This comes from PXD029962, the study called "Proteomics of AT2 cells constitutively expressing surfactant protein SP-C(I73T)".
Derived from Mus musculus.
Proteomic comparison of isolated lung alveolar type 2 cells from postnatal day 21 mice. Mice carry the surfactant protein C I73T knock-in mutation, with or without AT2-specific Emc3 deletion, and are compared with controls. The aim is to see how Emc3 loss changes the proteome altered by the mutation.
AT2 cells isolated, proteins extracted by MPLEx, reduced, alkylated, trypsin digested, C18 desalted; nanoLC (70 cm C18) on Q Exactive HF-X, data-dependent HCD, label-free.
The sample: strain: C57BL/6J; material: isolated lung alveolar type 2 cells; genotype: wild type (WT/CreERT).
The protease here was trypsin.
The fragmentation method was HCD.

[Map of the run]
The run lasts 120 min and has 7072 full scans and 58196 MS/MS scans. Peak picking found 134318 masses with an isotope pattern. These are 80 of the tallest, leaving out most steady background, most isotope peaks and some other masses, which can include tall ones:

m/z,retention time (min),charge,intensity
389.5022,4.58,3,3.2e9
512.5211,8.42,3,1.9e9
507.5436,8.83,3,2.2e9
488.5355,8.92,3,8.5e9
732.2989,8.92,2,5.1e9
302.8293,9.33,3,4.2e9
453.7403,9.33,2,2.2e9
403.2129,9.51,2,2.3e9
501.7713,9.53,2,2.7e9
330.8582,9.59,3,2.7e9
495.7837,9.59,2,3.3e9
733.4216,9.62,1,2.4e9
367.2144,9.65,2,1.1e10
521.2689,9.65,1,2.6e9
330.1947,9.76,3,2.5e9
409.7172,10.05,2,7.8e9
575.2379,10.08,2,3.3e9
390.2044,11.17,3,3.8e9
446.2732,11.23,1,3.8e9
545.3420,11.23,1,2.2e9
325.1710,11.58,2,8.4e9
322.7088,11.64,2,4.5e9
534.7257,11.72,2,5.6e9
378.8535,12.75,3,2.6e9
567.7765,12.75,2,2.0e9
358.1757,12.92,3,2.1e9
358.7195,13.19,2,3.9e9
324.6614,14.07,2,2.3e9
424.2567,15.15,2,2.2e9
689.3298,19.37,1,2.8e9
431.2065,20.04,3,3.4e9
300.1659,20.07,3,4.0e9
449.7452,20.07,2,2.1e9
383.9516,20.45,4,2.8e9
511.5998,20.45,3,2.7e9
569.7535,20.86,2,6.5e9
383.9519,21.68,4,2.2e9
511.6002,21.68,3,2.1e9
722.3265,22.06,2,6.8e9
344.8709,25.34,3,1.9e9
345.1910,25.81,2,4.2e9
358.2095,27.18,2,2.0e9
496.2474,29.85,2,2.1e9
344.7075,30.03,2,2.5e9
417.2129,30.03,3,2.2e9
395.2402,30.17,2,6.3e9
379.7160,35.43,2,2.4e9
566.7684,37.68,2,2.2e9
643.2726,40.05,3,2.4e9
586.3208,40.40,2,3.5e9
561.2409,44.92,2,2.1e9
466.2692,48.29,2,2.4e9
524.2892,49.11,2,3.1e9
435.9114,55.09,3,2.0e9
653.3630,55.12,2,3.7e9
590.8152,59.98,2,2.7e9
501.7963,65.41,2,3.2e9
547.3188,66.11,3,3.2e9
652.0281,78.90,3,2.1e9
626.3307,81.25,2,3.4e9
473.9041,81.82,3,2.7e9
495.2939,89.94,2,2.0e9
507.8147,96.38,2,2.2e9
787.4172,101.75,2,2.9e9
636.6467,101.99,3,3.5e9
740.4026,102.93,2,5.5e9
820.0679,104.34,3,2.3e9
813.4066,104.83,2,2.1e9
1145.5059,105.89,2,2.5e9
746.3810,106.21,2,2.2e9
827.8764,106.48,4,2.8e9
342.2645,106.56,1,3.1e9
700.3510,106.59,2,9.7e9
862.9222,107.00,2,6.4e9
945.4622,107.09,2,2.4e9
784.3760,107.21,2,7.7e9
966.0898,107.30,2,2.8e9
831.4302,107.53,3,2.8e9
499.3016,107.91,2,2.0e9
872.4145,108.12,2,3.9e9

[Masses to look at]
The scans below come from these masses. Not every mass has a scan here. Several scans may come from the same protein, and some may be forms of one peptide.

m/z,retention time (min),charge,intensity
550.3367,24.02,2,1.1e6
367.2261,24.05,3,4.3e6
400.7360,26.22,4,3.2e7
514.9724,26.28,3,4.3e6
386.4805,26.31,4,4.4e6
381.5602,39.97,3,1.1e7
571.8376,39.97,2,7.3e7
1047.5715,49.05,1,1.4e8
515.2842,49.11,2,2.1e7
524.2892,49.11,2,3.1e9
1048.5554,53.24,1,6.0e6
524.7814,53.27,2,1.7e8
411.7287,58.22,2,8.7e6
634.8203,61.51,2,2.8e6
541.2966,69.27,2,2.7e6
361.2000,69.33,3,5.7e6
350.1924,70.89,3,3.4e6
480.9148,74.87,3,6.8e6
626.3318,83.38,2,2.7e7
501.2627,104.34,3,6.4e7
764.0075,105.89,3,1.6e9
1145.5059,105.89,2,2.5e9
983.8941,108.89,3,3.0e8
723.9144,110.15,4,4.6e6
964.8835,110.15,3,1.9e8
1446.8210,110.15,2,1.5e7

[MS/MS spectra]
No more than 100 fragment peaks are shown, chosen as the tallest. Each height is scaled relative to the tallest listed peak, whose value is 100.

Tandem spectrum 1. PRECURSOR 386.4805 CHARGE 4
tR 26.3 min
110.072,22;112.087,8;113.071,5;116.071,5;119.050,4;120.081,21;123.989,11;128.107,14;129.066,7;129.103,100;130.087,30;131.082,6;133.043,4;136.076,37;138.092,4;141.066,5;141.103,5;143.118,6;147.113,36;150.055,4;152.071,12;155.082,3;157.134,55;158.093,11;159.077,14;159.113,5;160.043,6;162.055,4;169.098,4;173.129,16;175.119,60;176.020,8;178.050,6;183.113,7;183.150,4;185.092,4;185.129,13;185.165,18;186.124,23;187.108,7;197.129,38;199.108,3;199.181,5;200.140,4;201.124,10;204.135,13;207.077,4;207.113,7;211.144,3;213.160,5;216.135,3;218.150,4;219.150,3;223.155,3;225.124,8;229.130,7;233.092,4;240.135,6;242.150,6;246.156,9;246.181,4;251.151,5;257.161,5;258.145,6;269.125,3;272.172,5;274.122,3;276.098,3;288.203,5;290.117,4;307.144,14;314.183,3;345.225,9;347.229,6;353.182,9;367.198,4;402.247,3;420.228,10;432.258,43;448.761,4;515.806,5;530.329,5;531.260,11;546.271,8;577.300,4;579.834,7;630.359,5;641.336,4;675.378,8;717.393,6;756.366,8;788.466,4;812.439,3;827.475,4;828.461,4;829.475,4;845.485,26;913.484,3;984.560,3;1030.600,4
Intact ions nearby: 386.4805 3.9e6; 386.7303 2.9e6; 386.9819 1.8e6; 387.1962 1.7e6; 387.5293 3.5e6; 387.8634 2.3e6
Possible sequences: {"ALVTGAGKGIGRDTVK": "confident, 99%"}
Source protein: Carbonyl reductase [NADPH] 2 (Cbr2, P08074)
Identified fragments: 129.103 -> y1-H2O, 157.134 -> a2, 147.113 -> y1, 130.087 -> y1-NH3, 845.485 -> y8, 185.129 -> b2, 675.378 -> y6, 112.087 -> R-NH3 immonium, 579.834 -> y12(2+), 347.229 -> y3, 258.145 -> internal-VTG, 240.135 -> internal-VTG-H2O, 257.161 -> internal-AGK, 515.806 -> y10(2+), 630.359 -> y13(2+), 828.461 -> y8-NH3, 827.475 -> y8-H2O, 788.466 -> y7, 246.181 -> y2, 1030.600 -> y10, 314.183 -> internal-GAGK

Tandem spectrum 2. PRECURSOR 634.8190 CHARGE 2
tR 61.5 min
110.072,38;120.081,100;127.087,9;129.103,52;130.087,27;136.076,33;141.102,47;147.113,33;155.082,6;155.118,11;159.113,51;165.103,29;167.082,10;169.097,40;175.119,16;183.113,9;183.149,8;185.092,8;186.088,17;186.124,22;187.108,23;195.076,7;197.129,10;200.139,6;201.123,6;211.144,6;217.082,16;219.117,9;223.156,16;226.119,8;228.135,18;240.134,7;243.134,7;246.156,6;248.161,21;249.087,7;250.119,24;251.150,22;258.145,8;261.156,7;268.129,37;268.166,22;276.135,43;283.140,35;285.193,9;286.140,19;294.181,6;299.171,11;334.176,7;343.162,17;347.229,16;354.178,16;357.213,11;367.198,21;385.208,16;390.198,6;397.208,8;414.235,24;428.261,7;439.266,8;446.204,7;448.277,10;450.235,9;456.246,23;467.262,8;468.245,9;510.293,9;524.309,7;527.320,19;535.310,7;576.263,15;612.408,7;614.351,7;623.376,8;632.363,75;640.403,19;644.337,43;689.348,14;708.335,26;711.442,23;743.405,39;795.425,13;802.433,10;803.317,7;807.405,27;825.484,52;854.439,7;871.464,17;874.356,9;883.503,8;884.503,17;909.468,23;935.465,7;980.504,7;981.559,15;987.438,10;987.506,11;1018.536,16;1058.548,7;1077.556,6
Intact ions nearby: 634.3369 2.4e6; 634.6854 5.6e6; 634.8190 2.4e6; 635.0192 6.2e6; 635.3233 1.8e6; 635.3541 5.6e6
Possible sequences: {"SVFQVSQ(deam)M(ox)VAR": "possible, 60%"}
Source protein: Carbonyl reductase [NADPH] 2 (Cbr2, P08074), if the peptide is right
Identified fragments: 120.081 -> F immonium, 159.113 -> a2, 644.337 -> y6-CH4SO, 169.097 -> b2-H2O, 743.405 -> y7-CH4SO, 807.405 -> y7, 708.335 -> y6, 187.108 -> b2, 871.464 -> y8-CH4SO, 1018.536 -> y9-CH4SO, 175.119 -> y1, 428.261 -> y4-CH4SO, 935.465 -> y8, 334.176 -> b3, 246.156 -> y2

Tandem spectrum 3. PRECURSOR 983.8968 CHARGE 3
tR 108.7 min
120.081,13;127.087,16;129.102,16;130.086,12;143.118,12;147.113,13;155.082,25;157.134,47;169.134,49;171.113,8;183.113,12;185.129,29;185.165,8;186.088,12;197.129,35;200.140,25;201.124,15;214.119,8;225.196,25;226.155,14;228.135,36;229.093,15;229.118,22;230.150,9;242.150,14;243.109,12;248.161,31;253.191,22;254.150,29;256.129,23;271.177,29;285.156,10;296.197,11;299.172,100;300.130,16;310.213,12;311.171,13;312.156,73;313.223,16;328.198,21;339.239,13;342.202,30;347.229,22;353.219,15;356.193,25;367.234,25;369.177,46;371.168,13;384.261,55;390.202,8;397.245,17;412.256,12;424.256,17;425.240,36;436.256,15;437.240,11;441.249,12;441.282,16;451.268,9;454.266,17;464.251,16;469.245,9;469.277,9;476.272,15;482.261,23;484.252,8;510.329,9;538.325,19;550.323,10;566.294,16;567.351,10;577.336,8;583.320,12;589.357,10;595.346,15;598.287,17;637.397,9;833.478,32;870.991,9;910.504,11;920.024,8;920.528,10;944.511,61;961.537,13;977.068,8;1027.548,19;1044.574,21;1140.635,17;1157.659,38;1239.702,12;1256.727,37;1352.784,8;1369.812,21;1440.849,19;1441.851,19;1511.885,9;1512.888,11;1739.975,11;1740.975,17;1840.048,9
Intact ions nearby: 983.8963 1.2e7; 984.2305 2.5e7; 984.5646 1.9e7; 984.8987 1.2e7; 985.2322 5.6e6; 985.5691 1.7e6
Possible sequences: {"(cam)-ALGGIGPVDLLVNNAALVIMQPFLEVTK": "unlikely, 30%"}
Source protein: Carbonyl reductase [NADPH] 2 (Cbr2, P08074), if the peptide is right
Identified fragments: 299.172 -> b3, 312.156 -> internal-PVD, 944.511 -> y8-NH3, 369.177 -> internal-GPVD, 425.240 -> internal-PVDL, 228.135 -> internal-LGG, 833.478 -> y7, 248.161 -> y2, 342.202 -> internal-DLL, 271.177 -> a3, 254.150 -> internal-GPV, 367.234 -> internal-IGPV, 356.193 -> b4, 347.229 -> y3, 328.198 -> a4, 538.325 -> internal-PVDLL, 300.130 -> internal-NNA, 441.282 -> a5, 129.102 -> y1-H2O, 476.272 -> y4, 242.150 -> b2, 961.537 -> y8, 371.168 -> internal-NNAA, 147.113 -> y1, 120.081 -> F immonium, 441.249 -> internal-LVNN, 130.086 -> y1-NH3, 589.357 -> y5, 285.156 -> internal-GGIG, 230.150 -> y2-H2O, 451.268 -> b5-H2O, 637.397 -> internal-PVDLLV, 469.277 -> b5, 390.202 -> internal-FLE

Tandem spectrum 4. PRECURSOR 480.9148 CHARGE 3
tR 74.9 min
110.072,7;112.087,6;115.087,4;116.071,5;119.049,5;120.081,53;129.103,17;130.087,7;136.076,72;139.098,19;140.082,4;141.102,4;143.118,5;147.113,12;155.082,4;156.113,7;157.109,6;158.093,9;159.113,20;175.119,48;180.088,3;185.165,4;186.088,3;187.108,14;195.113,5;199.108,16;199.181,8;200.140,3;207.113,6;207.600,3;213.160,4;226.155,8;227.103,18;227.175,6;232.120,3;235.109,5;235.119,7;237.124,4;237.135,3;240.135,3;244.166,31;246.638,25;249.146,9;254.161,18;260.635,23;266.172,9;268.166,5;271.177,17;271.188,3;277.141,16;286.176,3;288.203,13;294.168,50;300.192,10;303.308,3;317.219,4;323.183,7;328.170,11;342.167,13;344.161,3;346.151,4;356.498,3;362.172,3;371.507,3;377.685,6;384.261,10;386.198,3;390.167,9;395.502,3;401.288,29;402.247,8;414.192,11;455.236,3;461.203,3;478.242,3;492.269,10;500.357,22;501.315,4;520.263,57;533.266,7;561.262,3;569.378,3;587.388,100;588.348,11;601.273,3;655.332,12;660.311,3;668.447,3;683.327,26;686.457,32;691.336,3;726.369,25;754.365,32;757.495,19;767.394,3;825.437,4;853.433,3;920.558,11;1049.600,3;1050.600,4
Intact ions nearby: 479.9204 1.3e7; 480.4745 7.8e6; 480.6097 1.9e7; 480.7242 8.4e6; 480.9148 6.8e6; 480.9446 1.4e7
Possible sequences: {"EAFDRSFSVNLR": "probable, 90%"}
Source protein: Carbonyl reductase [NADPH] 2 (Cbr2, P08074)
Identified fragments: 120.081 -> F immonium, 175.119 -> y1, 271.177 -> y2-NH3, 288.203 -> y2, 588.348 -> y5, 158.093 -> y1-NH3, 402.247 -> y3, 157.109 -> y1-H2O, 112.087 -> R-NH3 immonium, 501.315 -> y4, 601.273 -> b5-H2O
Likely also present: RHPEYAVSVLLR [z=3] - 294.168 -> b2, 401.288 -> y3, 500.357 -> y4, 520.263 -> b4, 587.388 -> y5, 683.327 -> b5, 686.457 -> y6, 754.365 -> b6, 757.495 -> y7, 853.433 -> b7, 920.558 -> y8, 1049.600 -> y9

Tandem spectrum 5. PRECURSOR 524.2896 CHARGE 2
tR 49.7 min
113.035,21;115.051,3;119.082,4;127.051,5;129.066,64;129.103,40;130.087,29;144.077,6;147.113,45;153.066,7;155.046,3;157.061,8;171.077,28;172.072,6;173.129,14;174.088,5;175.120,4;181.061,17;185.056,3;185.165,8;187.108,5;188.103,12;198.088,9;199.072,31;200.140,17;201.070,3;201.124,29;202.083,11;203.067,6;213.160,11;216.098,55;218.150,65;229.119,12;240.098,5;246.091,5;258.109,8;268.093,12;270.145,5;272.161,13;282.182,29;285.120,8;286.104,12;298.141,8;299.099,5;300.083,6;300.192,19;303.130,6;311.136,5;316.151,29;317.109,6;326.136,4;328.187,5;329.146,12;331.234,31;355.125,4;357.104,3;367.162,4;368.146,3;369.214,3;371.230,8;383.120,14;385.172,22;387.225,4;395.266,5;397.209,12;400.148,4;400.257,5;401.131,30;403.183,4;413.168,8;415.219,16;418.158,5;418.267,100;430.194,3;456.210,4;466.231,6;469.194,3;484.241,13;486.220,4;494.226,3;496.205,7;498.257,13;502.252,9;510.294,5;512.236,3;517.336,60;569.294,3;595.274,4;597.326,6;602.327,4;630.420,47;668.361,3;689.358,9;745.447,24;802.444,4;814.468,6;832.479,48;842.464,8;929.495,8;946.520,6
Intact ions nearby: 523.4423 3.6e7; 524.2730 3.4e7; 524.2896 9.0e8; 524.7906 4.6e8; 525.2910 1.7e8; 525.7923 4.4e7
Possible sequences: {"TNSDLVSLAK": "confident, 99%"}
Source protein: Carbonyl reductase [NADPH] 2 (Cbr2, P08074)
Identified fragments: 418.267 -> y4, 218.150 -> y2, 517.336 -> y5, 216.098 -> b2, 832.479 -> y8, 630.420 -> y6, 147.113 -> y1, 129.103 -> y1-H2O, 331.234 -> y3, 199.072 -> b2-NH3, 401.131 -> b4-NH3, 316.151 -> internal-SDL, 130.087 -> y1-NH3, 201.124 -> y2-NH3, 282.182 -> internal-LVS-H2O, 745.447 -> y7, 300.192 -> internal-LVS, 200.140 -> y2-H2O, 415.219 -> internal-SDLV, 272.161 -> internal-SLA, 286.104 -> b3-NH3, 229.119 -> internal-DL, 188.103 -> a2, 202.083 -> internal-NS, 213.160 -> internal-LV, 198.088 -> b2-H2O, 285.120 -> b3-H2O, 371.230 -> internal-VSLA, 298.141 -> internal-SDL-H2O, 929.495 -> y9-NH3, 185.165 -> internal-LV-CO, 946.520 -> y9, 203.067 -> internal-SD, 317.109 -> internal-NSD, 303.130 -> b3, 814.468 -> y8-H2O, 328.187 -> internal-DLV, 187.108 -> internal-VS, 418.158 -> b4, 299.099 -> internal-NSD-H2O, 174.088 -> internal-NS-CO, 400.257 -> y4-H2O, 400.148 -> b4-H2O, 430.194 -> internal-NSDL, 185.056 -> internal-SD-H2O

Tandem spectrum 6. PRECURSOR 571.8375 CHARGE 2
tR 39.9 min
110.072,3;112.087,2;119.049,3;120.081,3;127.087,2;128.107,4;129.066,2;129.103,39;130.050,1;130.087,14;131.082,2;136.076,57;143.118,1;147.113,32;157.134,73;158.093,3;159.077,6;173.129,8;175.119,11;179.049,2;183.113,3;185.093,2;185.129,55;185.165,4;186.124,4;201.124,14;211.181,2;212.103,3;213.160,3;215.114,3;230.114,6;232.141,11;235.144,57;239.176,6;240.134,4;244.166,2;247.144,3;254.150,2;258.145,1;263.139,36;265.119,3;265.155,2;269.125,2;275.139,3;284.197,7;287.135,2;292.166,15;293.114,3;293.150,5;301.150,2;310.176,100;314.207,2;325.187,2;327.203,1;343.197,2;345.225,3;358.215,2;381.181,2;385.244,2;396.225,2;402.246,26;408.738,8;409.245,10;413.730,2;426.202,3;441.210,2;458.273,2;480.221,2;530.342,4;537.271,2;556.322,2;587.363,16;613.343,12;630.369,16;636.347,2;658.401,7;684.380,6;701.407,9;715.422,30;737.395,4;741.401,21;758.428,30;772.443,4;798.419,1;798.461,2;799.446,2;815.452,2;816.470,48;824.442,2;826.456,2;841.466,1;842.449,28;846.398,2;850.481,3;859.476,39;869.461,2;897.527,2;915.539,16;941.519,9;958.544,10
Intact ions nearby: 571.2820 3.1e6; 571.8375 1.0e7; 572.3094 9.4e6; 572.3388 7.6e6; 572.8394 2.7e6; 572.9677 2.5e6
Possible sequences: {"ALVTGAGK(carb)GIGR": "probable, 85%"}
Source protein: Carbonyl reductase [NADPH] 2 (Cbr2, P08074) (or a close relative)
Identified fragments: 157.134 -> a2, 185.129 -> b2, 859.476 -> y9, 758.428 -> y8, 842.449 -> y9-NH3, 402.246 -> y4, 741.401 -> y8-NH3, 630.369 -> y6, 613.343 -> y6-NH3, 175.119 -> y1, 232.141 -> y2, 958.544 -> y10, 701.407 -> y7, 941.519 -> y10-NH3, 284.197 -> b3, 684.380 -> y7-NH3, 230.114 -> internal-TGA, 240.134 -> internal-VTG-H2O, 345.225 -> y3, 158.093 -> y1-NH3, 215.114 -> y2-NH3, 212.103 -> internal-TGA-H2O, 385.244 -> b4, 556.322 -> y5-NH3, 287.135 -> internal-TGAG, 314.207 -> internal-LVT, 112.087 -> R-NH3 immonium, 258.145 -> internal-VTG, 841.466 -> y9-H2O

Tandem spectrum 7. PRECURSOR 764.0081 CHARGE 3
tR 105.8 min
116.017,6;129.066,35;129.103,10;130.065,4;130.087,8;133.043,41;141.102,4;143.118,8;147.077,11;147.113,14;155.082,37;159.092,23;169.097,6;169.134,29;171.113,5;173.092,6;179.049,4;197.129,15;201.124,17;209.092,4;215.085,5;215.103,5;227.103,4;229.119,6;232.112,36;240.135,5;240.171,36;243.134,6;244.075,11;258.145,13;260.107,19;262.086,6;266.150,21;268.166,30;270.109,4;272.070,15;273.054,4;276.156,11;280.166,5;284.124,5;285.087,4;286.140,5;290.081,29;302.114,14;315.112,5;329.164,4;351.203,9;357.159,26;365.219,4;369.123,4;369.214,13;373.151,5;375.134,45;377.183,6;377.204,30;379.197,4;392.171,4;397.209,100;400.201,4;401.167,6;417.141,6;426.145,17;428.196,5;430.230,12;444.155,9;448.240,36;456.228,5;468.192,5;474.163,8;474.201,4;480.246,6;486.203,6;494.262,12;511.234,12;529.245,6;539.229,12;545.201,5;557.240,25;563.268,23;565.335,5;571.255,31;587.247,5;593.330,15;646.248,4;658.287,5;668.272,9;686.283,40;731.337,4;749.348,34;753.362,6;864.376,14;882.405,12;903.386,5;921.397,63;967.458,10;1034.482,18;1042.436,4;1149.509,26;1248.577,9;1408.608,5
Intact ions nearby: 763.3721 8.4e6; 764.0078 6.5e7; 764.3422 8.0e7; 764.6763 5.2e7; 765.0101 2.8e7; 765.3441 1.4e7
Possible sequences: {"EC(cam)PGIEPVC(cam)VDLGDWDATEK": "confident, 99%"}
Source protein: Carbonyl reductase [NADPH] 2 (Cbr2, P08074)
Identified fragments: 397.209 -> internal-PGIE, 921.397 -> y8, 375.134 -> internal-C(cam)VD, 133.043 -> C(cam) immonium, 686.283 -> b6, 448.240 -> y4, 749.348 -> y6, 571.255 -> internal-PVC(cam)VD, 377.204 -> y3, 268.166 -> internal-PGI, 290.081 -> b2, 357.159 -> internal-PVC(cam), 1149.509 -> y10, 557.240 -> b5, 563.268 -> y5, 159.092 -> W immonium, 1034.482 -> y9, 426.145 -> b4-H2O, 272.070 -> b2-H2O, 593.330 -> internal-PGIEPV, 864.376 -> y7, 147.113 -> y1, 258.145 -> y2-H2O, 539.229 -> b5-H2O, 882.405 -> b8, 494.262 -> internal-PGIEP, 430.230 -> y4-H2O, 276.156 -> y2, 129.103 -> y1-H2O, 444.155 -> b4, 668.272 -> b6-H2O, 1248.577 -> y11, 130.087 -> y1-NH3, 474.163 -> internal-GDWD, 486.203 -> internal-EPVC(cam), 529.245 -> a5, 417.141 -> internal-DWD, 401.167 -> internal-DLGD, 262.086 -> a2, 286.140 -> internal-DLG, 373.151 -> internal-WDA, 658.287 -> a6, 456.228 -> internal-PVC(cam)V, 1408.608 -> y12, 903.386 -> y8-H2O, 315.112 -> internal-C(cam)PG, 428.196 -> internal-C(cam)PGI, 369.123 -> b3-H2O, 731.337 -> y6-H2O, 474.201 -> internal-VC(cam)VD, 1042.436 -> b9

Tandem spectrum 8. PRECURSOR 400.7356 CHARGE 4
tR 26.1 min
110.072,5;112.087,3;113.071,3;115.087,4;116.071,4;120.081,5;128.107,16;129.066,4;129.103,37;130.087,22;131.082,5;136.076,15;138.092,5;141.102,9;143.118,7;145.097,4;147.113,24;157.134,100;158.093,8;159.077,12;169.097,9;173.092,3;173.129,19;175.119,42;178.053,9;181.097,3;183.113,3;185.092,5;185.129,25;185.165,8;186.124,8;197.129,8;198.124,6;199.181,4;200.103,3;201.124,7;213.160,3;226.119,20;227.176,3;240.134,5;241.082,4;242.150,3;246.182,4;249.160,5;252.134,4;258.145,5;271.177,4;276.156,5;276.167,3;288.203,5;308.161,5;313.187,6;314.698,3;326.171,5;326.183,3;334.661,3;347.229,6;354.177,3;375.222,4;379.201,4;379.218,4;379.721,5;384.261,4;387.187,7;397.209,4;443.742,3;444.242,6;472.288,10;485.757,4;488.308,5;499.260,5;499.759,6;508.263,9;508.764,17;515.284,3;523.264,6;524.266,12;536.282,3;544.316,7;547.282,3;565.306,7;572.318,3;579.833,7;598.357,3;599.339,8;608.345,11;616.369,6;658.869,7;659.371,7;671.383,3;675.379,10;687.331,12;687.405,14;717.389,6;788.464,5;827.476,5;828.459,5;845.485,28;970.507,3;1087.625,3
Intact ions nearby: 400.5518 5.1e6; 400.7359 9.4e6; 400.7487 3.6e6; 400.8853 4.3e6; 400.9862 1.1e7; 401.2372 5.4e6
Compared with scan 1, the neutral mass is about 57.02 Da heavier. Recurring here: scan 1's b2, y1, y2, y3, y6, y7 and y8. Moved by the same mass, divided by the ion's charge: scan 1's y10 to 1087.625, y10(2+) to 544.316, y12(2+) to 608.345, y13(2+) to 658.869.
Possible sequences: {"ALVTGAGK(cam)GIGRDTVK": "likely, 75%"}
Source protein: Carbonyl reductase [NADPH] 2 (Cbr2, P08074), if the peptide is right
Identified fragments: 157.134 -> a2, 129.103 -> y1-H2O, 845.485 -> y8, 185.129 -> b2, 147.113 -> y1, 130.087 -> y1-NH3, 608.345 -> y12(2+), 675.379 -> y6, 599.339 -> y12-H2O(2+), 659.371 -> y13(2+)+i, 544.316 -> y10(2+), 658.869 -> y13(2+), 579.833 -> y11(2+), 347.229 -> y3, 444.242 -> y4-H2O, 258.145 -> internal-VTG, 788.464 -> y7, 828.459 -> y8-NH3, 240.134 -> internal-VTG-H2O, 827.476 -> y8-H2O, 246.182 -> y2, 1087.625 -> y10, 112.087 -> R-NH3 immonium

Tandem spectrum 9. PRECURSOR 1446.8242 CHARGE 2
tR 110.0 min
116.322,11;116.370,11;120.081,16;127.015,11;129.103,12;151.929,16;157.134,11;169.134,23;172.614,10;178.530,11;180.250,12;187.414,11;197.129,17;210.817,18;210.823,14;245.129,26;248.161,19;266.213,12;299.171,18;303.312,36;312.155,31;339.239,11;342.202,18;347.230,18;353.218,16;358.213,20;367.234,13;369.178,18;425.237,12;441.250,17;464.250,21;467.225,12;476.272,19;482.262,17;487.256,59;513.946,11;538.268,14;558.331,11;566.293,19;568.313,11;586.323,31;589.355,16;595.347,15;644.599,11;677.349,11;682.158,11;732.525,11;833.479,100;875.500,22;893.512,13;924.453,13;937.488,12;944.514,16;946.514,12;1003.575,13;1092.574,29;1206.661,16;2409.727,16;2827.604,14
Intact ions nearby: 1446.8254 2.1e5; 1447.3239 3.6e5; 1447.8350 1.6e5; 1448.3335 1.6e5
Possible sequences: {"ALGGIGPVDLLVNNAALVIMQPFLEVTK": "probable, 90%"}
Source protein: Carbonyl reductase [NADPH] 2 (Cbr2, P08074)
Identified fragments: 833.479 -> y7, 487.256 -> internal-PFLE, 312.155 -> internal-PVD, 586.323 -> internal-PFLEV, 1092.574 -> y9, 875.500 -> b10-H2O, 358.213 -> internal-PFL, 248.161 -> y2, 476.272 -> y4, 342.202 -> internal-DLL, 347.230 -> y3, 369.178 -> internal-GPVD, 299.171 -> b4, 589.355 -> y5, 944.514 -> y8-NH3, 120.081 -> F immonium, 893.512 -> b10, 367.234 -> internal-IGPV, 425.237 -> internal-PVDL, 129.103 -> y1-H2O, 157.134 -> a2

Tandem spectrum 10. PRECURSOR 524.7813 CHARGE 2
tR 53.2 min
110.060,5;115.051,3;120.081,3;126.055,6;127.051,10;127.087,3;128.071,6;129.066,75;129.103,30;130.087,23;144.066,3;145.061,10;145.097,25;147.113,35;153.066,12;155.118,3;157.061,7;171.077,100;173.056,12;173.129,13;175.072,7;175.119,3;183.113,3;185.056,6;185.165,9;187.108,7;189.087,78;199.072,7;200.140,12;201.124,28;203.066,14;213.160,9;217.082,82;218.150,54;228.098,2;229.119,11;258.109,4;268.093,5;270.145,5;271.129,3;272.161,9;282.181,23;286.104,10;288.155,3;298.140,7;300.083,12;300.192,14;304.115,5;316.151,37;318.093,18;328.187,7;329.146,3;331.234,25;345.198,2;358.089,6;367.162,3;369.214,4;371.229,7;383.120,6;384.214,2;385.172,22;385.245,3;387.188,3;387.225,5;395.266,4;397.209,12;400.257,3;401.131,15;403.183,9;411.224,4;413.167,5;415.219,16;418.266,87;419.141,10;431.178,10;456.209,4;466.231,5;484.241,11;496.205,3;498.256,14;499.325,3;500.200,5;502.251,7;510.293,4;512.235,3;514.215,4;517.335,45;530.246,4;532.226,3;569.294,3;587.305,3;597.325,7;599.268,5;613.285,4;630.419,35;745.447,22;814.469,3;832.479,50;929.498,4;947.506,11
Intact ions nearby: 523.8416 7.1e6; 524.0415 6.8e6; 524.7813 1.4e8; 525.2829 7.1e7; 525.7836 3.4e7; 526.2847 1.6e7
Against scan 5, this peptide measures about 0.98 Da heavier. Shared peaks include scan 5's y1, y2, y3, y4, y5, y6, y7 and y8. Moved by the same mass: that scan's b2 to 217.082, b3 to 304.115, b4 to 419.141, y9 to 947.506.
Possible sequences: {"TN(deam)SDLVSLAK": "confident, 99%"}
Source protein: Carbonyl reductase [NADPH] 2 (Cbr2, P08074)
Identified fragments: 418.266 -> y4, 217.082 -> b2, 189.087 -> a2, 218.150 -> y2, 832.479 -> y8, 517.335 -> y5, 316.151 -> internal-SDL, 630.419 -> y6, 147.113 -> y1, 129.103 -> y1-H2O, 201.124 -> y2-NH3, 331.234 -> y3, 282.181 -> internal-LVS-H2O, 130.087 -> y1-NH3, 745.447 -> y7, 318.093 -> internal-N(deam)SD, 415.219 -> internal-SDLV, 401.131 -> b4-H2O, 300.192 -> internal-LVS, 203.066 -> internal-N(deam)S, 300.083 -> internal-N(deam)SD-H2O, 200.140 -> y2-H2O, 947.506 -> y9, 229.119 -> internal-DL, 286.104 -> b3-H2O, 431.178 -> internal-N(deam)SDL, 419.141 -> b4, 213.160 -> internal-LV, 272.161 -> internal-SLA, 185.165 -> internal-LV-CO, 187.108 -> internal-VS, 371.229 -> internal-VSLA, 298.140 -> internal-SDL-H2O, 328.187 -> internal-DLV, 199.072 -> b2-H2O, 175.072 -> internal-N(deam)S-CO, 185.056 -> internal-N(deam)S-H2O, 304.115 -> b3, 514.215 -> b5-H2O, 613.285 -> b6-H2O, 929.498 -> y9-H2O, 499.325 -> y5-H2O, 400.257 -> y4-H2O, 532.226 -> b5, 814.469 -> y8-H2O

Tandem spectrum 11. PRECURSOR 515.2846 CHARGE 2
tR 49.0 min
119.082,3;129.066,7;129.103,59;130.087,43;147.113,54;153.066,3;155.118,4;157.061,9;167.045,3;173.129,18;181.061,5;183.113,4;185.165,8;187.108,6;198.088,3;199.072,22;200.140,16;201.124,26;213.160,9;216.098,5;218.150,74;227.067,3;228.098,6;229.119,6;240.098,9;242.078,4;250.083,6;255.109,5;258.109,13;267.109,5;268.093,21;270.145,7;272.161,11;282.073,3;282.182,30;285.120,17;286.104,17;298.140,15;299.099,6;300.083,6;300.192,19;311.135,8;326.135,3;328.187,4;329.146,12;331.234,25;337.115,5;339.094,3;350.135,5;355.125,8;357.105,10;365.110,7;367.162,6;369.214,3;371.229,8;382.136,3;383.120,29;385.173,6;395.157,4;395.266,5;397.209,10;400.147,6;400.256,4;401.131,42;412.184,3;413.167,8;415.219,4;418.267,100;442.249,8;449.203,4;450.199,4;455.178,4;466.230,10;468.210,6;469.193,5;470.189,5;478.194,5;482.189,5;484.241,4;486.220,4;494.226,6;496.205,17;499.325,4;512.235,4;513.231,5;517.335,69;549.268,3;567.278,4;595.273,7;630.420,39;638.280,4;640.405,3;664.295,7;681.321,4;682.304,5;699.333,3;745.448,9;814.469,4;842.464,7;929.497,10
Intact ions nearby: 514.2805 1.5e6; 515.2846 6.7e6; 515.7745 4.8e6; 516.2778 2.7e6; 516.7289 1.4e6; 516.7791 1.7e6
Compared with scan 5, this peptide measures about 18.01 Da lighter. The peaks in common include scan 5's b2, y1, y2, y3, y4, y5, y6 and y7. Moved by the same mass: that scan's b3 to 285.120, b4 to 400.147, y8 to 814.469.
Possible sequences: {"TNS(-h2o)DLVSLAK": "likely, 65%", "T(-h2o)NSDLVSLAK": "unlikely, 25%"}
The doubt is over which residue is modified.
Source protein: Carbonyl reductase [NADPH] 2 (Cbr2, P08074)
Identified fragments for the leading candidate: 418.267 -> y4, 218.150 -> y2, 517.335 -> y5, 129.103 -> y1-H2O, 147.113 -> y1, 130.087 -> y1-NH3, 630.420 -> y6, 282.182 -> internal-LVS-H2O, 383.120 -> b4-NH3, 201.124 -> y2-NH3, 331.234 -> y3, 199.072 -> b2-NH3, 268.093 -> b3-NH3, 300.192 -> internal-LVS, 285.120 -> b3, 496.205 -> b5-NH3, 200.140 -> y2-H2O, 298.140 -> internal-S(-h2o)DL, 272.161 -> internal-SLA, 397.209 -> internal-S(-h2o)DLV, 745.448 -> y7, 213.160 -> internal-LV, 371.229 -> internal-VSLA, 185.165 -> internal-LV-CO, 595.273 -> b6-NH3, 229.119 -> internal-DL, 299.099 -> internal-NS(-h2o)D, 187.108 -> internal-VS, 400.147 -> b4, 513.231 -> b5, 682.304 -> b7-NH3, 216.098 -> b2, 267.109 -> b3-H2O, 814.469 -> y8, 499.325 -> y5-H2O, 400.256 -> y4-H2O, 328.187 -> internal-DLV, 681.321 -> b7-H2O, 415.219 -> internal-DLVS, 412.184 -> internal-NS(-h2o)DL, 198.088 -> b2-H2O, 699.333 -> b7, 382.136 -> b4-H2O

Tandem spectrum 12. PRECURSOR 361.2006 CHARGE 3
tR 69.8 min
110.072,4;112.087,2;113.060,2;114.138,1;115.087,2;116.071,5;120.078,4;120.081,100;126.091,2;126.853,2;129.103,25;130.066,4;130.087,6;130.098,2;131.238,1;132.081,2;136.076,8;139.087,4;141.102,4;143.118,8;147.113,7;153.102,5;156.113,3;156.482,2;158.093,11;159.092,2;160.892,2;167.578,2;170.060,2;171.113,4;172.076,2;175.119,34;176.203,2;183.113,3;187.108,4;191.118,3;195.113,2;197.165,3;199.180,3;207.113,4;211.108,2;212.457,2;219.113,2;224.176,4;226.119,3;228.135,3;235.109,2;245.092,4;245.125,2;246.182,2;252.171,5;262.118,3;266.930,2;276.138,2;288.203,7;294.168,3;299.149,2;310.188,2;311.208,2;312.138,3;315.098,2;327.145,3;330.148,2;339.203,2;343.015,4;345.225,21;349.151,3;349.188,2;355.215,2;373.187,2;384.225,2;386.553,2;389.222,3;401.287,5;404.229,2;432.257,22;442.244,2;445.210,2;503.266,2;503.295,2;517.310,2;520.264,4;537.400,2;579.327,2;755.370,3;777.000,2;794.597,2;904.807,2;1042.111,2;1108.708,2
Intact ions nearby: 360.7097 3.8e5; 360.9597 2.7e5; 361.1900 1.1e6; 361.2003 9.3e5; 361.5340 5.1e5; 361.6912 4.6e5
Possible sequences: {"M(ox)KLNFSGLR": "confident, 99%"}
Source protein: Carbonyl reductase [NADPH] 2 (Cbr2, P08074)
Identified fragments: 120.081 -> F immonium, 175.119 -> y1, 432.257 -> y4, 345.225 -> y3, 158.093 -> y1-NH3, 143.118 -> internal-GL-CO, 288.203 -> y2, 171.113 -> internal-GL, 207.113 -> internal-FS-CO, 228.135 -> internal-LN, 349.151 -> internal-NFS, 389.222 -> b3, 262.118 -> internal-NF, 235.109 -> internal-FS, 195.113 -> b3(2+), 112.087 -> R-NH3 immonium, 503.266 -> b4, 503.295 -> internal-KLNF, 276.138 -> b2, 579.327 -> y5

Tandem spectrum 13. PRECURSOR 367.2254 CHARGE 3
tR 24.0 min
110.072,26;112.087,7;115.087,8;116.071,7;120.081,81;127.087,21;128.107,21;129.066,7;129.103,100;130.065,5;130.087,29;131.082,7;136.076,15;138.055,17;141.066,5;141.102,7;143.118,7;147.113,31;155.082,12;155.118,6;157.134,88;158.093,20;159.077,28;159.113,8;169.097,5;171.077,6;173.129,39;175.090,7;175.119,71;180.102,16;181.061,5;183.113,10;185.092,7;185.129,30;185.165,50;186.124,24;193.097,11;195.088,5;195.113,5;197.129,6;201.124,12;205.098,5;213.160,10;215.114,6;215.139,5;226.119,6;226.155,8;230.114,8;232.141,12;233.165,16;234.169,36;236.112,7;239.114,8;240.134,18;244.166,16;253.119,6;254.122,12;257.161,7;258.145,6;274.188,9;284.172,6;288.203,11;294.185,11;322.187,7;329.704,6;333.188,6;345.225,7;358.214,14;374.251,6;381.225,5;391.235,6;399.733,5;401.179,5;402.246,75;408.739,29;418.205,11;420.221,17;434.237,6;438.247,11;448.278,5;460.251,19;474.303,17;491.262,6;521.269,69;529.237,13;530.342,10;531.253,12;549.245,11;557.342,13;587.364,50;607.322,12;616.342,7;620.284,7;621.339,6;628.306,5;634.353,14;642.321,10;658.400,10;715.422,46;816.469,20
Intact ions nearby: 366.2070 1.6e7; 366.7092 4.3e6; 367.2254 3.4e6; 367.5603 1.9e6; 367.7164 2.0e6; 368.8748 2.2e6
Against scan 6, this peptide measures about 43.01 Da lighter. Recurring here: scan 6's b2, y1, y2, y3 and y4. Moved by the same mass: scan 6's y6 to 587.364, y7 to 658.400, y8 to 715.422, y9 to 816.469.
Possible sequences: {"ALVTGAGKGIGR": "confident, 99%"}
Source protein: Carbonyl reductase [NADPH] 2 (Cbr2, P08074) (or a close relative)
Identified fragments: 157.134 -> a2, 402.246 -> y4, 175.119 -> y1, 587.364 -> y6, 715.422 -> y8, 185.129 -> b2, 408.739 -> y9(2+), 816.469 -> y9, 158.093 -> y1-NH3, 240.134 -> internal-VTG-H2O, 358.214 -> y8(2+), 232.141 -> y2, 294.185 -> y6(2+), 658.400 -> y7, 530.342 -> y5, 230.114 -> internal-TGA, 112.087 -> R-NH3 immonium, 345.225 -> y3, 257.161 -> y5-NH3(2+), 215.114 -> y2-NH3, 329.704 -> y7(2+), 258.145 -> internal-VTG, 399.733 -> y9-H2O(2+)

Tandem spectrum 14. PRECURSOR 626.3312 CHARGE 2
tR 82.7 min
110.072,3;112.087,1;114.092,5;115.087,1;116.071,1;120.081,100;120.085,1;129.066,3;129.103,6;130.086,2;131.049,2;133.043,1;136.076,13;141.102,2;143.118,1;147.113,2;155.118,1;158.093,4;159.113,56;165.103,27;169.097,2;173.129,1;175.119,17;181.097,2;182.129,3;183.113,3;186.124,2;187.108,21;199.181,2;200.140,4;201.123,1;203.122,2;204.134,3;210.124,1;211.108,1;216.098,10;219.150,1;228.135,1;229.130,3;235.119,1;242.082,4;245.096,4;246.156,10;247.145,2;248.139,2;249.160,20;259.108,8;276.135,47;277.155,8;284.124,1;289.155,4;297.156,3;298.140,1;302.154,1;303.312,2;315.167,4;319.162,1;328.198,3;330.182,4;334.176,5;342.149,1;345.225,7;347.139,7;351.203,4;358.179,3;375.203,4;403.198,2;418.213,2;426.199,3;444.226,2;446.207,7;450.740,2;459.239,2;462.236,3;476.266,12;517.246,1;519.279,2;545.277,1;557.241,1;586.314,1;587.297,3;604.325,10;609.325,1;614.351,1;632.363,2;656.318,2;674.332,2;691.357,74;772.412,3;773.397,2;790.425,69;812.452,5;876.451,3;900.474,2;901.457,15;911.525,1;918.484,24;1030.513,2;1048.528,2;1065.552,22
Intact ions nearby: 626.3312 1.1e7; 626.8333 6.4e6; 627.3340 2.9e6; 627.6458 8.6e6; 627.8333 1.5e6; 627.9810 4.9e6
Possible sequences: {"SVFQVSQMVAR": "confident, 99%"}
Source protein: Carbonyl reductase [NADPH] 2 (Cbr2, P08074)
Identified fragments: 120.081 -> F immonium, 691.357 -> y6, 790.425 -> y7, 159.113 -> a2, 276.135 -> internal-FQ, 918.484 -> y8, 1065.552 -> y9, 187.108 -> b2, 175.119 -> y1, 901.457 -> y8-NH3, 476.266 -> y4, 604.325 -> y5, 216.098 -> internal-SQ, 246.156 -> y2, 345.225 -> y3, 446.207 -> internal-VSQM, 347.139 -> internal-SQM, 334.176 -> b3, 158.093 -> y1-NH3, 315.167 -> internal-QVS, 375.203 -> internal-VFQ, 200.140 -> internal-QV-CO, 297.156 -> internal-QVS-H2O, 462.236 -> b4, 587.297 -> y5-NH3, 229.130 -> y2-NH3, 328.198 -> y3-NH3, 772.412 -> y7-H2O, 900.474 -> y8-H2O, 674.332 -> y6-NH3, 1048.528 -> y9-NH3, 450.740 -> y8-H2O(2+), 459.239 -> y4-NH3, 169.097 -> b2-H2O, 444.226 -> b4-H2O, 248.139 -> internal-FQ-CO, 247.145 -> internal-VF, 773.397 -> y7-NH3, 228.135 -> internal-QV, 219.150 -> internal-VF-CO, 112.087 -> R-NH3 immonium, 302.154 -> internal-MVA

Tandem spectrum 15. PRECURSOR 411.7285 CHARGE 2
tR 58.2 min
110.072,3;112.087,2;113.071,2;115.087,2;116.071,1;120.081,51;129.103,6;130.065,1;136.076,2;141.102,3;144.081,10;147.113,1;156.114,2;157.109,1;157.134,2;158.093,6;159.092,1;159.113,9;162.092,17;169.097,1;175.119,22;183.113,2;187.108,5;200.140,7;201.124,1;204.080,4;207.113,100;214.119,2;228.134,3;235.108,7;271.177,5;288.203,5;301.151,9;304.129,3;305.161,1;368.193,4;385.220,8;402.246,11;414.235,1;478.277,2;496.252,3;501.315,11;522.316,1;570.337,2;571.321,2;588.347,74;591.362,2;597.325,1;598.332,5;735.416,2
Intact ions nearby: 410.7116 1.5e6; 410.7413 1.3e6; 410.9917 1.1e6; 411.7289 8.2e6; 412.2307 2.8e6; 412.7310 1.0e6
Relative to scan 4, the neutral mass is about 618.28 Da lighter. The peaks in common include scan 4's y1, y2, y3, y4 and y5.
Possible sequences: {"SFSVNLR": "confident, 99%"}
Source protein: Carbonyl reductase [NADPH] 2 (Cbr2, P08074)
Identified fragments: 207.113 -> a2, 588.347 -> y5, 120.081 -> F immonium, 175.119 -> y1, 402.246 -> y3, 501.315 -> y4, 301.151 -> internal-SVN, 159.113 -> internal-SV-CO, 385.220 -> y3-NH3, 235.108 -> b2, 200.140 -> internal-NL-CO, 158.093 -> y1-NH3, 187.108 -> internal-SV, 271.177 -> y2-NH3, 288.203 -> y2, 228.134 -> internal-NL, 304.129 -> b3-H2O, 570.337 -> y5-H2O, 735.416 -> y6, 571.321 -> y5-NH3, 214.119 -> internal-VN, 112.087 -> R-NH3 immonium, 414.235 -> internal-SVNL, 169.097 -> internal-SV-H2O, 157.109 -> y1-H2O

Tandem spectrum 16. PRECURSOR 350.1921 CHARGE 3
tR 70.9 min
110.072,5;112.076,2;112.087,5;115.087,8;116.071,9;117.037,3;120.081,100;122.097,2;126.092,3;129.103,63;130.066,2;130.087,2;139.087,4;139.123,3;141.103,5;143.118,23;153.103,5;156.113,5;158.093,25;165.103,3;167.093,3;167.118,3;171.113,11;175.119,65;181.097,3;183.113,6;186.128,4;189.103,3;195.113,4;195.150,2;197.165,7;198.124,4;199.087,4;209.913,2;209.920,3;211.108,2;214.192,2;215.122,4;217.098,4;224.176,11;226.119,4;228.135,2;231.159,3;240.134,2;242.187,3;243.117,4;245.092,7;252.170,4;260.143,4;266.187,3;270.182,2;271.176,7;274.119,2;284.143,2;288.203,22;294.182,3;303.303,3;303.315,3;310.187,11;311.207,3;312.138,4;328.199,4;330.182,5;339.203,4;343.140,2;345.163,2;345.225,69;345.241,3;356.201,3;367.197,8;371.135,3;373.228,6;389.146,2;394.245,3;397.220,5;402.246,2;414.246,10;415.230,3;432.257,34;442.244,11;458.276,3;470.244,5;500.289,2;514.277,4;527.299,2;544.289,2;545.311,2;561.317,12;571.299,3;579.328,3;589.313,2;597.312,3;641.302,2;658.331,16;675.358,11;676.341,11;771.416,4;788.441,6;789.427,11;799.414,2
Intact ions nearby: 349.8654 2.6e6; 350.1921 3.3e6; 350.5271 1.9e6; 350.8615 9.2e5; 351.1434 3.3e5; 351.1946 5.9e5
Against scan 12, this peptide measures about 33.03 Da lighter. Shared peaks include scan 12's y1, y2, y3, y4 and y5. Moved by the same mass: scan 12's b4 to 470.244.
Possible sequences: {"MKLN(-nh3)FSGLR": "probable, 90%"}
Source protein: Carbonyl reductase [NADPH] 2 (Cbr2, P08074)
Identified fragments: 120.081 -> F immonium, 345.225 -> y3, 175.119 -> y1, 432.257 -> y4, 158.093 -> y1-NH3, 143.118 -> internal-GL-CO, 288.203 -> y2, 658.331 -> y6-H2O, 561.317 -> y5-H2O, 171.113 -> internal-GL, 789.427 -> y7, 676.341 -> y6, 414.246 -> y4-H2O, 245.092 -> internal-N(-nh3)F, 271.176 -> y2-NH3, 373.228 -> b3, 183.113 -> internal-LN(-nh3)-CO, 470.244 -> b4, 112.087 -> R-NH3 immonium, 339.203 -> internal-KLN(-nh3), 260.143 -> b2, 243.117 -> b2-NH3, 328.199 -> y3-NH3, 226.119 -> y6(3+), 217.098 -> internal-N(-nh3)F-CO, 771.416 -> y7-H2O, 415.230 -> y4-NH3, 356.201 -> b3-NH3, 579.328 -> y5, 242.187 -> internal-KL, 211.108 -> internal-LN(-nh3), 214.192 -> internal-KL-CO, 389.146 -> internal-N(-nh3)FSG

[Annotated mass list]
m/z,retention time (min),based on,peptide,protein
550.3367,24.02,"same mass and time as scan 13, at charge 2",ALVTGAGKGIGR,Cbr2 (or a close relative)
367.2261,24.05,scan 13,ALVTGAGKGIGR,Cbr2 (or a close relative)
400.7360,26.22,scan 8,ALVTGAGK(cam)GIGRDTVK (uncertain),"Cbr2, if the peptide is right"
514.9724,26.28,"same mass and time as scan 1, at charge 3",ALVTGAGKGIGRDTVK,Cbr2
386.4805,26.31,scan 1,ALVTGAGKGIGRDTVK,Cbr2
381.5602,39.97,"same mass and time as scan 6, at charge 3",ALVTGAGK(carb)GIGR,Cbr2 (or a close relative)
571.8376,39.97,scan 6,ALVTGAGK(carb)GIGR,Cbr2 (or a close relative)
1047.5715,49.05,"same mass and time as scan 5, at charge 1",TNSDLVSLAK,Cbr2
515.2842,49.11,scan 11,TNS(-h2o)DLVSLAK (site uncertain),Cbr2
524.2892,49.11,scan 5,TNSDLVSLAK,Cbr2
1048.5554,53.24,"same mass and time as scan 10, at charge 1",TN(deam)SDLVSLAK,Cbr2
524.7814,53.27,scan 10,TN(deam)SDLVSLAK,Cbr2
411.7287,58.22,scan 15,SFSVNLR,Cbr2
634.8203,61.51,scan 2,SVFQVSQ(deam)M(ox)VAR (uncertain),"Cbr2, if the peptide is right"
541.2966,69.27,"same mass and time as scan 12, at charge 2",M(ox)KLNFSGLR,Cbr2
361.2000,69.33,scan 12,M(ox)KLNFSGLR,Cbr2
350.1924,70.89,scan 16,MKLN(-nh3)FSGLR,Cbr2
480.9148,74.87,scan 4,EAFDRSFSVNLR,Cbr2
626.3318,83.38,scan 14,SVFQVSQMVAR,Cbr2
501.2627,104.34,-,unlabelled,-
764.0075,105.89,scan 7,EC(cam)PGIEPVC(cam)VDLGDWDATEK,Cbr2
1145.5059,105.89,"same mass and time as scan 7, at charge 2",EC(cam)PGIEPVC(cam)VDLGDWDATEK,Cbr2
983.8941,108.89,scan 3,(cam)-ALGGIGPVDLLVNNAALVIMQPFLEVTK (only a guess),"Cbr2, if the peptide is right"
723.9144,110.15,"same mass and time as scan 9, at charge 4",ALGGIGPVDLLVNNAALVIMQPFLEVTK,Cbr2
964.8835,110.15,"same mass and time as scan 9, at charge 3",ALGGIGPVDLLVNNAALVIMQPFLEVTK,Cbr2
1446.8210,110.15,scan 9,ALGGIGPVDLLVNNAALVIMQPFLEVTK,Cbr2

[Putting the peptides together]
- Scans 1, 4, 5, 6, 7, 9, 10, 11, 12, 13, 14, 15 and 16: 9 peptides of Carbonyl reductase [NADPH] 2 (Cbr2, P08074). These scans cover residues 1-25 and 40-120 of its 244 residues. 1 of the peptides could also come from a close relative. Scans 2, 3 and 8 may belong here too.